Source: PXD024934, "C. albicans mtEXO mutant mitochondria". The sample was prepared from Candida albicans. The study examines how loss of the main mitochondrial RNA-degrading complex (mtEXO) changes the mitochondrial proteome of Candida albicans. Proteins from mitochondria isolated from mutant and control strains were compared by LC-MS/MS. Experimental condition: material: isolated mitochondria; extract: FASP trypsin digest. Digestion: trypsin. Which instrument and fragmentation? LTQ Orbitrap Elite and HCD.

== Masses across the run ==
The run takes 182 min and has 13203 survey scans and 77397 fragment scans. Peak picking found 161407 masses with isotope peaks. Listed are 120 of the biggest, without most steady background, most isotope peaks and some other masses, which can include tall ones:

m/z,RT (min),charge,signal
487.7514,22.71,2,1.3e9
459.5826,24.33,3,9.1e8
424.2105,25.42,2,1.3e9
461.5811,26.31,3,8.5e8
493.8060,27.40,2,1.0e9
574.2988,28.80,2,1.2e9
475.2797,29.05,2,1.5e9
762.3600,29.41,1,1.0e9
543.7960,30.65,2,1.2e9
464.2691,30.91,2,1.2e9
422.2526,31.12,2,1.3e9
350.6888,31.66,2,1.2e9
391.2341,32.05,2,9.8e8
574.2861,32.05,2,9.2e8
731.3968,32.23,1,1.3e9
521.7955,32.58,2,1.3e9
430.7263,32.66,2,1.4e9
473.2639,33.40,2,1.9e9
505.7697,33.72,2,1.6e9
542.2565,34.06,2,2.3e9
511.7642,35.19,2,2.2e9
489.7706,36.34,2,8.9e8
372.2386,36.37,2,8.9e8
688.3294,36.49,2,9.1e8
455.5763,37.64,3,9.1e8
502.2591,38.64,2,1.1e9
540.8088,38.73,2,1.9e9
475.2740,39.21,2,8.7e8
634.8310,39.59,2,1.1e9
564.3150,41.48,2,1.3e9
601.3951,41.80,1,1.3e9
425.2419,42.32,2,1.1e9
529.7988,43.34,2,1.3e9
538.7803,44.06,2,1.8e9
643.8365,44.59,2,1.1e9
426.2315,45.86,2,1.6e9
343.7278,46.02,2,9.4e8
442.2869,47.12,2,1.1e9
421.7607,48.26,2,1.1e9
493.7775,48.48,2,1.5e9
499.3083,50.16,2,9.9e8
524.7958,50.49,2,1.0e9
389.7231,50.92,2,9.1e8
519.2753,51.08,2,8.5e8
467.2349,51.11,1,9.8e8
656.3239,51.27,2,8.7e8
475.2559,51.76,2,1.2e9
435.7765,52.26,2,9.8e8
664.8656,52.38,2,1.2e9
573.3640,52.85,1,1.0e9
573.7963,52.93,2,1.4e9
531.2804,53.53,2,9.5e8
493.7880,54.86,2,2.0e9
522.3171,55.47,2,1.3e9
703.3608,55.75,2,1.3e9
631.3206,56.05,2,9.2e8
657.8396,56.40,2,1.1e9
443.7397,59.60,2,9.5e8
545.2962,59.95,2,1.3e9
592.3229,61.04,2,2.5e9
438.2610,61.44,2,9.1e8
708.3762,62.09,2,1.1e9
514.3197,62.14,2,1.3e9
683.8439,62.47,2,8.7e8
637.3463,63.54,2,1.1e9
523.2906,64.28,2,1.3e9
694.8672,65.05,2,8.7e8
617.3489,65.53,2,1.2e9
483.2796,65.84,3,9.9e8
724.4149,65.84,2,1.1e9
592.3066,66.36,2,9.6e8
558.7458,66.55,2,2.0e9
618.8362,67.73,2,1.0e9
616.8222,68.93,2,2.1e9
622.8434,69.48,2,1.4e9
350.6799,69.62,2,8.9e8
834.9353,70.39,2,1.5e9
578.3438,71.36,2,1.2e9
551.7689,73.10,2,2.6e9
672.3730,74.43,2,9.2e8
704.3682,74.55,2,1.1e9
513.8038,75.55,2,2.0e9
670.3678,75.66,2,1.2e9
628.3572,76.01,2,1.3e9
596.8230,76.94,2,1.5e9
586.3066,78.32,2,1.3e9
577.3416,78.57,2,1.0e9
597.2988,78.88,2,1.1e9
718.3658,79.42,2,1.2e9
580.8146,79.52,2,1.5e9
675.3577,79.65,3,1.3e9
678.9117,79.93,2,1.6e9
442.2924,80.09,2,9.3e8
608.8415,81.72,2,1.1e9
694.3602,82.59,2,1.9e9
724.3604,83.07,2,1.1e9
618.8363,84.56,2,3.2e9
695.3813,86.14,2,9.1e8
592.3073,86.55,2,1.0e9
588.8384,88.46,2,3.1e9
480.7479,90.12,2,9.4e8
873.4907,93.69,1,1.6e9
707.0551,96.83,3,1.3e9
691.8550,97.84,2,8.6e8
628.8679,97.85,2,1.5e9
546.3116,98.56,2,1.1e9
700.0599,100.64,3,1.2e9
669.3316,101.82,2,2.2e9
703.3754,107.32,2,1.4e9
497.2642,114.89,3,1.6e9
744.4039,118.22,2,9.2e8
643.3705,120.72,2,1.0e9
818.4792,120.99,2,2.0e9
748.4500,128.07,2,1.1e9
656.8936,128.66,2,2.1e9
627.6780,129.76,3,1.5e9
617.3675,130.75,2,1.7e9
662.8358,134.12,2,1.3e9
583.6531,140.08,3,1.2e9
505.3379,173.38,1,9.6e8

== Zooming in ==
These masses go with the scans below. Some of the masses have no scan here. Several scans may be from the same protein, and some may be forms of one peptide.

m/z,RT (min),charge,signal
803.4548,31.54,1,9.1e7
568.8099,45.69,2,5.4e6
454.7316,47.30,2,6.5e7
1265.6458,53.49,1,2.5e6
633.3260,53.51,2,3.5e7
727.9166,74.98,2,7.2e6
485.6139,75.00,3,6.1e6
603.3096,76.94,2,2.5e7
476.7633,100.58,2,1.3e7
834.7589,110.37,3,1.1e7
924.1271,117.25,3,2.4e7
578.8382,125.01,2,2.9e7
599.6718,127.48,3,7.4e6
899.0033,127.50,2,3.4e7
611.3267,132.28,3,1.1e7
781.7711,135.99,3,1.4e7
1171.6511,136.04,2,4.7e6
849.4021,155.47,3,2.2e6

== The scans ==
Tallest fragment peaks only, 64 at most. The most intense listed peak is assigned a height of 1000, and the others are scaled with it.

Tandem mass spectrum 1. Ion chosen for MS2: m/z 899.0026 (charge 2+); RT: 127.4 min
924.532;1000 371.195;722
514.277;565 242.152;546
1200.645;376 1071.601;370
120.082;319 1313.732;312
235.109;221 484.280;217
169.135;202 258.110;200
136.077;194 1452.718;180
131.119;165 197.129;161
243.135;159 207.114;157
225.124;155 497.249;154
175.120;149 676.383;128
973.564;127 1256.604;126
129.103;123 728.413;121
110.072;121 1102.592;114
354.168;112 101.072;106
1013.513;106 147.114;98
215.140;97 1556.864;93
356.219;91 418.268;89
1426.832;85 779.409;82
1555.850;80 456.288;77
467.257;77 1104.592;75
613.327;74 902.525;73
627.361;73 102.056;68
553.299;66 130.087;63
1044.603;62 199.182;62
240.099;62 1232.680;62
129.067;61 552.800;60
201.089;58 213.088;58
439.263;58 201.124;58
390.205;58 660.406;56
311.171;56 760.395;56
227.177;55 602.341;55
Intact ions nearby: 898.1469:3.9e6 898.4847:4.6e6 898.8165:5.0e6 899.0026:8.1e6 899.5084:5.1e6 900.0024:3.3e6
Putative IDs:
- LQEIIEFPVTIPNQR	99%
Source protein: Signal peptidase complex subunit (CAALFM_C405380CA, A0A1D8PMC2)
Peak annotations: 101.07 imm(Q), 102.06 imm(E), 120.08 imm(F), 169.14 int(PV-CO), 175.12 y1, 197.13 int(PV), 199.18 int(II-CO), 201.12 int(VT), 215.14 int(TI), 225.12 b2-NH3, 227.18 int(II), 240.10 int(QE-H2O), 242.15 b2, 243.14 int(EI), 258.11 int(QE), 354.17 b3-NH3, 356.22 int(EII), 371.20 b3, 390.21 int(IEF), 456.29 a4, 467.26 b4-NH3, 484.28 b4, 497.25 y4-NH3, 514.28 y4, 627.36 y5, 728.41 y6, 924.53 y8, 1071.60 y9, 1200.65 y10, 1313.73 y11, 1555.85 y13, 1556.86 y13 13C

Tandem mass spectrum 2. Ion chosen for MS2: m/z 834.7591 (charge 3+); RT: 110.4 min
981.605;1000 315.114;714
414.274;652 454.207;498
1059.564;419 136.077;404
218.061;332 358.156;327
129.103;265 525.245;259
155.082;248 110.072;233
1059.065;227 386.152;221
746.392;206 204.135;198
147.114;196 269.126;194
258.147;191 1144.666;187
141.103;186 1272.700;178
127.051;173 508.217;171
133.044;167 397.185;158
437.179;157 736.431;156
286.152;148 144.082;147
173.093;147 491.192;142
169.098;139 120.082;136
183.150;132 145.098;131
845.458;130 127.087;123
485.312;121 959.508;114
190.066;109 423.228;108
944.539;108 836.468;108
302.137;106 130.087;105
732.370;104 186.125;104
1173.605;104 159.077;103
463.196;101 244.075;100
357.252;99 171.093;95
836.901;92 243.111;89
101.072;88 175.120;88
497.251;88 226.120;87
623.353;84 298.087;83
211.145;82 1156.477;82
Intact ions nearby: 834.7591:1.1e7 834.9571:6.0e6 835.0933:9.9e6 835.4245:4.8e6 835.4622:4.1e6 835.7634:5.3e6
Putative IDs:
- C[+57.0215]GPAPGTPLHELVDVNVC[+57.0215]TAPLGK	90%
Source protein: Phosphatidate phosphatase (DPP2, Q59TT9)
Peak annotations: 110.07 imm(H), 129.10 y1-H2O, 130.09 y1-NH3, 133.04 a1, 147.11 y1, 186.13 y2-H2O, 190.07 a2, 204.14 y2, 218.06 b2, 226.12 int(GPA), 315.11 b3, 358.16 a4, 386.15 b4, 414.27 y4, 423.23 y8^2, 485.31 y5, 746.39 y7, 845.46 y8, 959.51 y9, 1059.07 y20^2, 1059.56 y20^2 13C, 1173.61 y11

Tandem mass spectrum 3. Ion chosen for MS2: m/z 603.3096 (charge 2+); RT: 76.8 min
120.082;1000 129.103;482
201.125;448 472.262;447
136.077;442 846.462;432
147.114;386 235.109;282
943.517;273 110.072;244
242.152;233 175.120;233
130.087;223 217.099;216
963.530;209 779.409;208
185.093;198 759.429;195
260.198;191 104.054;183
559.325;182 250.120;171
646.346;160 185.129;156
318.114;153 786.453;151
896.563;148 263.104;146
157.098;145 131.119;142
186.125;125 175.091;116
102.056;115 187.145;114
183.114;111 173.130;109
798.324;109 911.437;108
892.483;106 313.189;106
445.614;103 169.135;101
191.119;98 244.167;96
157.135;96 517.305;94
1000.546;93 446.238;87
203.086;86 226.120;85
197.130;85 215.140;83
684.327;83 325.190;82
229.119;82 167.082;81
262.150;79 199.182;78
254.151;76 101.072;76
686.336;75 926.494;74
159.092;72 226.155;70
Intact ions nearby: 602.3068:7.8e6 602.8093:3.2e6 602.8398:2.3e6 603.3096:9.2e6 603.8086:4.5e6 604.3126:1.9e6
Putative IDs:
- FDPSLEQELK	99%
Source protein: Protein RER1 (CAALFM_C703800WA, A0A1D8PRG8)
Peak annotations: 101.07 imm(Q), 102.06 imm(E), 120.08 imm(F), 129.10 y1-H2O, 130.09 y1-NH3, 147.11 y1, 235.11 a2, 260.20 y2, 263.10 b2, 472.26 y8^2, 517.31 y4, 646.35 y5, 684.33 int(PSLEQE), 759.43 y6, 846.46 y7, 926.49 y8-NH3, 943.52 y8

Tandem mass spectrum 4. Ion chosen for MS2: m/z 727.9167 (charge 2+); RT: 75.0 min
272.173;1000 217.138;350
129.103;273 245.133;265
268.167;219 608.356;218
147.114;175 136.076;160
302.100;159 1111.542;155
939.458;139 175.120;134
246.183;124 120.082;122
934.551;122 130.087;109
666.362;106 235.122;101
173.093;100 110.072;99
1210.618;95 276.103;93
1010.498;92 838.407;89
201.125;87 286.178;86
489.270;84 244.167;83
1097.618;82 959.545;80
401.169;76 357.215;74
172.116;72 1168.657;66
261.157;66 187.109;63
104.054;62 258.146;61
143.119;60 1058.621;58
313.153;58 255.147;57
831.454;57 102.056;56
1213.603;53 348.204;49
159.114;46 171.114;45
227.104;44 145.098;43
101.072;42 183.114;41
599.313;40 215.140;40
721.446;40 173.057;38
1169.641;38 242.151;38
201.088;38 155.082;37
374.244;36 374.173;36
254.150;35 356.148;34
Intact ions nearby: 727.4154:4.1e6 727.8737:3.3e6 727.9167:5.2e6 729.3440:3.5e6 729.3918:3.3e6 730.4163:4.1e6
Putative IDs:
- ATIAYGGVLPHINK with an M+1 precursor	99%
Source protein: Histone H2A.Z (HTZ1, Q5AEE1)
Peak annotations: 110.07 imm(H), 129.10 y1-H2O, 130.09 y1-NH3, 136.08 imm(Y), 145.10 a2, 147.11 y1, 155.08 b2-H2O, 173.09 b2, 261.16 y2, 268.17 b3-H2O, 286.18 b3, 348.20 int(LPH), 357.22 b4, 374.24 y3, 608.36 y5, 721.45 y6, 934.55 y9, 1097.62 y10, 1168.66 y11

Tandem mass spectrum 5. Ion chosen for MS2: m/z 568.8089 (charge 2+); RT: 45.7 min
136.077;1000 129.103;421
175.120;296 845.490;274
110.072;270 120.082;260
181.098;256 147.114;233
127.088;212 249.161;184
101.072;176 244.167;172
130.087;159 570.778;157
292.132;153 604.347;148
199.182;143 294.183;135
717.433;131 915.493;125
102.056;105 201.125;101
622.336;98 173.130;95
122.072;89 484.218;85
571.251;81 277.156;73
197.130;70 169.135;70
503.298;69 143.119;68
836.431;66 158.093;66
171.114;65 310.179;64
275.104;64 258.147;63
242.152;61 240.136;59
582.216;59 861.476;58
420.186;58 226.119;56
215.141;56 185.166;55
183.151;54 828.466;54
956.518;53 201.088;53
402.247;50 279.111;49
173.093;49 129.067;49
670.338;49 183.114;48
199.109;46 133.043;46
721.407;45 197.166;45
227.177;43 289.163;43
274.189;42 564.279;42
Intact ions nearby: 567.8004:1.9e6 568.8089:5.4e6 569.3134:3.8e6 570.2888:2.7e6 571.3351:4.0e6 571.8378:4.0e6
Putative IDs:
- YQQLTTLNR	99%
Source protein: Vacuolar ATPase assembly protein VMA22 (VMA22, A0A1D8PU20)
Peak annotations: 101.07 imm(Q), 136.08 imm(Y), 158.09 y1-NH3, 175.12 y1, 275.10 b2-NH3, 289.16 y2, 292.13 b2, 402.25 y3, 420.19 b3, 503.30 y4, 604.35 y5, 717.43 y6, 828.47 y7-NH3, 845.49 y7, 956.52 y8-NH3

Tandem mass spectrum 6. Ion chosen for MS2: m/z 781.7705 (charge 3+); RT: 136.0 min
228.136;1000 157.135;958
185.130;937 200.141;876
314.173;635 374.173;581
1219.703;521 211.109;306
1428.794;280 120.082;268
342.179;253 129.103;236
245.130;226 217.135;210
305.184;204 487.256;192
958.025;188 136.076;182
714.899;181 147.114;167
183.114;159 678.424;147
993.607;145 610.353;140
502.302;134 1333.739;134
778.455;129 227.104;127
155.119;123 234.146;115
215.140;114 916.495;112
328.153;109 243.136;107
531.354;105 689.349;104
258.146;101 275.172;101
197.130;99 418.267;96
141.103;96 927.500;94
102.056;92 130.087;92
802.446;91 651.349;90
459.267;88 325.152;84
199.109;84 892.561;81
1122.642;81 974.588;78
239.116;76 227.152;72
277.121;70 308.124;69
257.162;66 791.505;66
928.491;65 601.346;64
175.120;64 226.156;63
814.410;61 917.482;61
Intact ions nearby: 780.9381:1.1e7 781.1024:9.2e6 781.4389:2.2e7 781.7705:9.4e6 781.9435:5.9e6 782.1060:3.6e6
Putative IDs:
- AIELPFEIPKDNPVYINIQK with an M+2 precursor	90%
Source protein: Protein RER1 (CAALFM_C703800WA, A0A1D8PRG8)
Peak annotations: 102.06 imm(E), 120.08 imm(F), 129.10 y1-H2O, 130.09 y1-NH3, 136.08 imm(Y), 147.11 y1, 157.14 a2, 185.13 b2, 257.16 y2-H2O, 258.15 y2-NH3, 275.17 y2, 314.17 b3, 374.17 int(PFE), 487.26 int(ELPF), 502.30 y4, 651.35 int(PKDNPV), 714.90 y12^2, 778.46 y6, 958.03 y16^2, 1428.79 y12

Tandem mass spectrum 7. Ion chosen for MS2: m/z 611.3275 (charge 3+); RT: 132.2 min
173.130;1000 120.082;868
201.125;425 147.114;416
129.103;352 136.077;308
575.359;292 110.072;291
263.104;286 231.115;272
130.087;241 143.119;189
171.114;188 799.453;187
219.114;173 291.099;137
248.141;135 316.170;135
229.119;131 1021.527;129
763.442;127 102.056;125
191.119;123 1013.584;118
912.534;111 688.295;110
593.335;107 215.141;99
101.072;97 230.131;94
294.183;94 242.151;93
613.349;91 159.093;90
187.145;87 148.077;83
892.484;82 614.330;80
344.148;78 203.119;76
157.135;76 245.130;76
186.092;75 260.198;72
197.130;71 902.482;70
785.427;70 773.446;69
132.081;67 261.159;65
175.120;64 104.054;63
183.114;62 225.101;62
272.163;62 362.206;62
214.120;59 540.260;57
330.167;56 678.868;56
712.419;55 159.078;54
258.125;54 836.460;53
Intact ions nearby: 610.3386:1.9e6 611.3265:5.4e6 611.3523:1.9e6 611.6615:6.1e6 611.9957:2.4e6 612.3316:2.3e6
Putative IDs:
- QFSLDDLTISHPFAIK	99%
Source protein: Phosphatidate phosphatase (DPP2, Q59TT9)
Peak annotations: 101.07 a1, 110.07 imm(H), 120.08 imm(F), 129.10 y1-H2O, 130.09 y1-NH3, 147.11 y1, 248.14 a2, 258.13 b2-H2O, 260.20 y2, 316.17 int(PFA), 344.15 int(LDD), 575.36 y5, 678.87 y12^2, 688.30 b6-H2O, 712.42 y6, 799.45 y7, 912.53 y8, 1013.58 y9
Further peaks fit a co-eluting peptide: SLEEGLADIFK [z=2] - 201.13 b2, 294.18 y2, 330.17 b3, 593.34 y5, 763.44 y7, 892.48 y8, 1021.53 y9

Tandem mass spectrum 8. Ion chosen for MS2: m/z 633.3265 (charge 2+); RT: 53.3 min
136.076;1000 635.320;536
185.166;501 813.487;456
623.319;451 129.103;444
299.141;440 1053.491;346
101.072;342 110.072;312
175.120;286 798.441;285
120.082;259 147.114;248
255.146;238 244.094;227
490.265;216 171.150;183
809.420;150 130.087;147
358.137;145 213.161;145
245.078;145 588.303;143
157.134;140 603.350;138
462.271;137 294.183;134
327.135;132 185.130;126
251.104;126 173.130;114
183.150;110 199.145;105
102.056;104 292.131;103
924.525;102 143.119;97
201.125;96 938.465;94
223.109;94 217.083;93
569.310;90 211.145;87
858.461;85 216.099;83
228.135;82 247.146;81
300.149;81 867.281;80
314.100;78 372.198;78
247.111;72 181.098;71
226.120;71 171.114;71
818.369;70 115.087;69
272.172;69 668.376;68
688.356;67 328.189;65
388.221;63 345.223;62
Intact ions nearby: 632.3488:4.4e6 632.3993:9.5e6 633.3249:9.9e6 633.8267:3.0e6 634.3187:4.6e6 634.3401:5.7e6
Putative IDs:
- LVDESVPYTSR	99%
Source protein: Protein RER1 (CAALFM_C703800WA, A0A1D8PRG8)
Peak annotations: 102.06 imm(E), 136.08 imm(Y), 175.12 y1, 185.17 a2, 213.16 b2, 328.19 b3, 623.32 y5, 809.42 y7, 938.47 y8, 1053.49 y9

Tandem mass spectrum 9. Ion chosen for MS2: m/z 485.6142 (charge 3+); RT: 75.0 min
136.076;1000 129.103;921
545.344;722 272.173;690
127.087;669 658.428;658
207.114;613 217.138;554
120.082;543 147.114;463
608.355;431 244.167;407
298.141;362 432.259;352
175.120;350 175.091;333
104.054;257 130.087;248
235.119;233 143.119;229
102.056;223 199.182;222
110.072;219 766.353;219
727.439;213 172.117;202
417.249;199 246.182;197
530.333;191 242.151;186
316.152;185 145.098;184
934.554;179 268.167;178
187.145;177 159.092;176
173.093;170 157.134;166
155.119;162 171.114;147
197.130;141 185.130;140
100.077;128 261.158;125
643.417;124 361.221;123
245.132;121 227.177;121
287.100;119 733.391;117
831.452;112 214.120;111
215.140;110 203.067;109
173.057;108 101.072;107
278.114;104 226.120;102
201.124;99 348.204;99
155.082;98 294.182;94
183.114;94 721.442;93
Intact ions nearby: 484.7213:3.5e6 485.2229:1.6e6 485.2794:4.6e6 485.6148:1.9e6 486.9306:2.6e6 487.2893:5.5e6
Putative IDs:
- ATIAYGGVLPHINK with an M+1 precursor	90%
Source protein: Histone H2A.Z (HTZ1, Q5AEE1)
Peak annotations: 110.07 imm(H), 129.10 y1-H2O, 130.09 y1-NH3, 136.08 imm(Y), 145.10 a2, 147.11 y1, 155.08 b2-H2O, 173.09 b2, 214.12 int(GGV), 261.16 y2, 268.17 b3-H2O, 278.11 int(YGG), 348.20 int(LPH), 361.22 y6^2, 608.36 y5, 721.44 y6, 733.39 b8, 934.55 y9

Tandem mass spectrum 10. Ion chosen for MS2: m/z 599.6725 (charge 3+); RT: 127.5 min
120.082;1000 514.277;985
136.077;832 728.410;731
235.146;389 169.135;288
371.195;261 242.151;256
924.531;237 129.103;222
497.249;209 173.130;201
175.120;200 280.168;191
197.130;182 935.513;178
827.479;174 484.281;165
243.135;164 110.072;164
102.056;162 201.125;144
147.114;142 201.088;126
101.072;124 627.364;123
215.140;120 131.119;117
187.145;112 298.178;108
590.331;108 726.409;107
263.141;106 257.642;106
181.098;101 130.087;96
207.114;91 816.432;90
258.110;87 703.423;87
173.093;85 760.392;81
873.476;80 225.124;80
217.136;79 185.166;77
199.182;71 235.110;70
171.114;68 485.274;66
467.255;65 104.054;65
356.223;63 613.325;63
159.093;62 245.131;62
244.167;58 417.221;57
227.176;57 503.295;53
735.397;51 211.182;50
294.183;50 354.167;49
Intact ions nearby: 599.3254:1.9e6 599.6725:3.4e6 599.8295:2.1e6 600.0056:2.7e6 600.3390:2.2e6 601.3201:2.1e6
The same neutral mass as scan 1, at another charge and at about the same time. Shared peaks include that scan's b2, b3, b4, y1, y4, y5, y6 and y8.
Putative IDs:
- LQEIIEFPVTIPNQR	99%
Source protein: Signal peptidase complex subunit (CAALFM_C405380CA, A0A1D8PMC2)
Peak annotations: 101.07 imm(Q), 102.06 imm(E), 120.08 imm(F), 169.14 int(PV-CO), 173.13 int(VT-CO), 175.12 y1, 187.15 int(TI-CO), 197.13 int(PV), 199.18 int(II-CO), 201.13 int(VT), 215.14 int(TI), 217.14 int(FP-CO), 225.12 b2-NH3, 227.18 int(II), 242.15 b2, 243.14 int(EI), 245.13 int(FP), 257.64 y4^2, 258.11 int(QE), 280.17 int(PVT-H2O), 298.18 int(PVT), 354.17 b3-NH3, 356.22 int(EII), 371.20 b3, 417.22 y3, 467.26 b4-NH3, 484.28 b4, 497.25 y4-NH3, 514.28 y4, 627.36 y5, 726.41 b6, 728.41 y6, 827.48 y7, 873.48 b7, 924.53 y8

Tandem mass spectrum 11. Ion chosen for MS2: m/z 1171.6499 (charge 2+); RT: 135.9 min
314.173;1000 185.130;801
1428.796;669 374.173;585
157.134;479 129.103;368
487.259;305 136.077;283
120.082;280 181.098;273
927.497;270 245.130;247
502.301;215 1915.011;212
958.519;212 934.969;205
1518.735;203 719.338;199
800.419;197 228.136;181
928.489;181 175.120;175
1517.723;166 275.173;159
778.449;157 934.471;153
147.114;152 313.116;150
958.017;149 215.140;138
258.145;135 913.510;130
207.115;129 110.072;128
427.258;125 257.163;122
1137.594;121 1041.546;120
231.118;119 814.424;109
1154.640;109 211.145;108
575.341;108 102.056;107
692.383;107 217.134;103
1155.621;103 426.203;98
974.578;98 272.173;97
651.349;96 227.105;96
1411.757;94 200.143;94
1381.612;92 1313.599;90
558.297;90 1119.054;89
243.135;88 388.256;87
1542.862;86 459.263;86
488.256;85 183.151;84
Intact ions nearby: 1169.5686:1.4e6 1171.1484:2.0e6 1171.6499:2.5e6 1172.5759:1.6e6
Putative IDs:
- AIELPFEIPKDNPVYINIQK with an M+1 precursor	99%
Source protein: Protein RER1 (CAALFM_C703800WA, A0A1D8PRG8)
Peak annotations: 102.06 imm(E), 120.08 imm(F), 129.10 y1-H2O, 136.08 imm(Y), 147.11 y1, 157.13 a2, 183.15 int(LP-CO), 185.13 b2, 200.14 int(IN-CO), 211.15 int(LP), 215.14 int(IE-CO), 217.13 int(PF-CO), 228.14 int(IN), 243.14 int(IE), 245.13 int(PF), 257.16 y2-H2O, 258.15 y2-NH3, 275.17 y2, 314.17 b3, 374.17 int(PFE), 388.26 y3, 426.20 int(DNPV), 427.26 b4, 487.26 int(ELPF), 502.30 y4, 651.35 int(PKDNPV), 778.45 y6, 800.42 b7, 913.51 b8, 958.02 y16^2, 958.52 y16^2 13C, 974.58 y8, 1411.76 y12-NH3, 1428.80 y12

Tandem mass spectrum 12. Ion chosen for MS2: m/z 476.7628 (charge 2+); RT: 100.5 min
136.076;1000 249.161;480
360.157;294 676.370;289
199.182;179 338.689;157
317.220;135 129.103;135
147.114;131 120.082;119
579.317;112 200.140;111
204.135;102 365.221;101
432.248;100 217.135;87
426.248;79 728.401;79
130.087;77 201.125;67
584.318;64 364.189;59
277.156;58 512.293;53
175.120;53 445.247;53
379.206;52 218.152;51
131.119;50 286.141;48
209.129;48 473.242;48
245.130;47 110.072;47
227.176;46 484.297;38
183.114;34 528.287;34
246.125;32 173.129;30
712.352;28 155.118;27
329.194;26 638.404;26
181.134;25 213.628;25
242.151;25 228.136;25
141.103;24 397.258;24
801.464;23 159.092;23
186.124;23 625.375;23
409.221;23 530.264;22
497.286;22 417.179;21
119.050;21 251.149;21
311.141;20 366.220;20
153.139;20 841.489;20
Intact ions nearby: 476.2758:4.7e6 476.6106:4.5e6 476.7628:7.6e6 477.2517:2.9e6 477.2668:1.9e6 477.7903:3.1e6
Putative IDs:
- YLPFDLGK	99%
Source protein: Protein RER1 (CAALFM_C703800WA, A0A1D8PRG8)
Peak annotations: 120.08 imm(F), 129.10 y1-H2O, 130.09 y1-NH3, 136.08 imm(Y), 147.11 y1, 186.12 y2-H2O, 204.14 y2, 217.14 int(PF-CO), 245.13 int(PF), 249.16 a2, 277.16 b2, 286.14 int(DLG), 317.22 y3, 338.69 y6^2, 360.16 int(PFD), 432.25 y4, 473.24 int(LPFD), 530.26 int(PFDLG), 579.32 y5, 676.37 y6

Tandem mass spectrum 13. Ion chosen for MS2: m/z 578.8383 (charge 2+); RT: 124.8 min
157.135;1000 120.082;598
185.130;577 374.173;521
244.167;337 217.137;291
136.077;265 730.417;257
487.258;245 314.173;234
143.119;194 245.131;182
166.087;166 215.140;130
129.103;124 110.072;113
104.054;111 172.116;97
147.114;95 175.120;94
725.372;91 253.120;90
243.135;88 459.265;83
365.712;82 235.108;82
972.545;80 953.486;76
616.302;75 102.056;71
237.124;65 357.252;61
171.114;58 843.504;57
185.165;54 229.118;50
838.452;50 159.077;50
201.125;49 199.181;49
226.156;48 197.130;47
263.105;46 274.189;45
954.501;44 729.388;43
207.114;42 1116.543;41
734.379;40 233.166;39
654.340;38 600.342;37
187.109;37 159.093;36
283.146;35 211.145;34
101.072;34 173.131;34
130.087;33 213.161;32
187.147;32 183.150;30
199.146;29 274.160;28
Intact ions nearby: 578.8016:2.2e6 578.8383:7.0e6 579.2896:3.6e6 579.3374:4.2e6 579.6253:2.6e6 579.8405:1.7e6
Putative IDs:
- AIELPFEIPK	99%
Source protein: Protein RER1 (CAALFM_C703800WA, A0A1D8PRG8)
Peak annotations: 102.06 imm(E), 120.08 imm(F), 129.10 y1-H2O, 130.09 y1-NH3, 147.11 y1, 157.14 a2, 183.15 int(LP-CO), 185.13 b2, 211.15 int(LP), 215.14 int(IE-CO), 226.16 y2-H2O, 243.14 int(IE), 244.17 y2, 245.13 int(PF), 314.17 b3, 357.25 y3, 365.71 y6^2, 374.17 int(PFE), 487.26 int(ELPF), 730.42 y6, 843.50 y7, 972.55 y8

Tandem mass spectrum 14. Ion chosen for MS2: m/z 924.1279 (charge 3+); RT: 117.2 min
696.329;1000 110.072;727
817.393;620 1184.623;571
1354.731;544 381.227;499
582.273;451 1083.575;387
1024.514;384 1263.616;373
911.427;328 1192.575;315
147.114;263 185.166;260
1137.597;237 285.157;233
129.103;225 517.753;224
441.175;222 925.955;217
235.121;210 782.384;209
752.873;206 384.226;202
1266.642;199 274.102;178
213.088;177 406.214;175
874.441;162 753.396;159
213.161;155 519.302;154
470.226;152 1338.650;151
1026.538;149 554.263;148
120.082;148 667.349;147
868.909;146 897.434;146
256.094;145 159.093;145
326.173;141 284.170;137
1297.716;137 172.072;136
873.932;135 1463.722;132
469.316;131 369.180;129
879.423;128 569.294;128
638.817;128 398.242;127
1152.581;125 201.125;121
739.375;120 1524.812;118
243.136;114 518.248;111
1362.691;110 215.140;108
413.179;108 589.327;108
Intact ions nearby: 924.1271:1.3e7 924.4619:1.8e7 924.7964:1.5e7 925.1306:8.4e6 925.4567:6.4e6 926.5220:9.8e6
Putative IDs: not identified

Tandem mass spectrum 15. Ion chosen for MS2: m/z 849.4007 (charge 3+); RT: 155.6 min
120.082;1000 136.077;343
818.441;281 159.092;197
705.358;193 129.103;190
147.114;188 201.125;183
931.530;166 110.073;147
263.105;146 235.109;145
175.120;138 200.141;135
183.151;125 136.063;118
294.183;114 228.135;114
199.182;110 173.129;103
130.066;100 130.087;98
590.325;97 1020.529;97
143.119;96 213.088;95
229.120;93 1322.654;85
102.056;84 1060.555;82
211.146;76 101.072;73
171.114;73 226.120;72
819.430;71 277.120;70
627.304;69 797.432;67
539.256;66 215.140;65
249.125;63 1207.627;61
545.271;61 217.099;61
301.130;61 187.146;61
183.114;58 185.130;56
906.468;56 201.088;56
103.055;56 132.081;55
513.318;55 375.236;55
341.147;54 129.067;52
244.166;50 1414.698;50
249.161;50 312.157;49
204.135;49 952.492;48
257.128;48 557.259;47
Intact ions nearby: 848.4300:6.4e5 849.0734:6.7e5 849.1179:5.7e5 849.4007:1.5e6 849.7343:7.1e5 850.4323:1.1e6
Putative IDs:
- FDFDVSHYANDTLNNVNWVFK with an M+1 precursor	40%
- FDFDVSHYANDTLDNVNWVFK	40%
Peak annotations (first sequence): 110.07 imm(H), 120.08 imm(F), 129.10 y1-H2O, 130.09 y1-NH3, 136.08 imm(Y), 147.11 y1, 159.09 imm(W), 235.11 a2, 263.11 b2, 294.18 y2, 1020.53 y8

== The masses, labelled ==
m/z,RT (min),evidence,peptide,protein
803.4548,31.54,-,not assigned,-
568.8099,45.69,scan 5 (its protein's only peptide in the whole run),YQQLTTLNR,VMA22 (rests on one peptide)
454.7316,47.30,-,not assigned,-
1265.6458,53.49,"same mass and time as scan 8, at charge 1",LVDESVPYTSR,Protein RER1 (A0A1D8PRG8)
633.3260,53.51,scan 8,LVDESVPYTSR,Protein RER1 (A0A1D8PRG8)
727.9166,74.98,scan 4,ATIAYGGVLPHINK with an M+1 precursor,HTZ1
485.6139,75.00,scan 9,ATIAYGGVLPHINK with an M+1 precursor,HTZ1
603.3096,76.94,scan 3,FDPSLEQELK,Protein RER1 (A0A1D8PRG8)
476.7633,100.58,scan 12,YLPFDLGK,Protein RER1 (A0A1D8PRG8)
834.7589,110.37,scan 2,C[+57.0215]GPAPGTPLHELVDVNVC[+57.0215]TAPLGK,DPP2
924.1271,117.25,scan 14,not assigned,-
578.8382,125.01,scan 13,AIELPFEIPK,Protein RER1 (A0A1D8PRG8)
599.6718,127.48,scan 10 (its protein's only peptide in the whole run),LQEIIEFPVTIPNQR,Signal peptidase complex subunit (A0A1D8PMC2) (rests on one peptide)
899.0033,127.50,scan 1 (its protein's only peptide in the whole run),LQEIIEFPVTIPNQR,Signal peptidase complex subunit (A0A1D8PMC2) (rests on one peptide)
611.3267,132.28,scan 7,QFSLDDLTISHPFAIK,DPP2
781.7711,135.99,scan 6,AIELPFEIPKDNPVYINIQK with an M+2 precursor,Protein RER1 (A0A1D8PRG8)
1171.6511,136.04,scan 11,AIELPFEIPKDNPVYINIQK with an M+1 precursor,Protein RER1 (A0A1D8PRG8)
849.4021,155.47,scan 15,FDFDVSHYANDTLNNVNWVFK with an M+1 precursor (only a guess),-

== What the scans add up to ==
- Scans 2 and 7: 2 peptides of Phosphatidate phosphatase (DPP2, Q59TT9). These scans cover residues 48-63 and 142-165 of its 284 residues.
- Scans 3, 6, 8, 11, 12 and 13: 5 peptides of Protein RER1 (CAALFM_C703800WA, A0A1D8PRG8). These scans cover residues 2-21, 29-39, 84-93 and 191-198 of its 204 residues.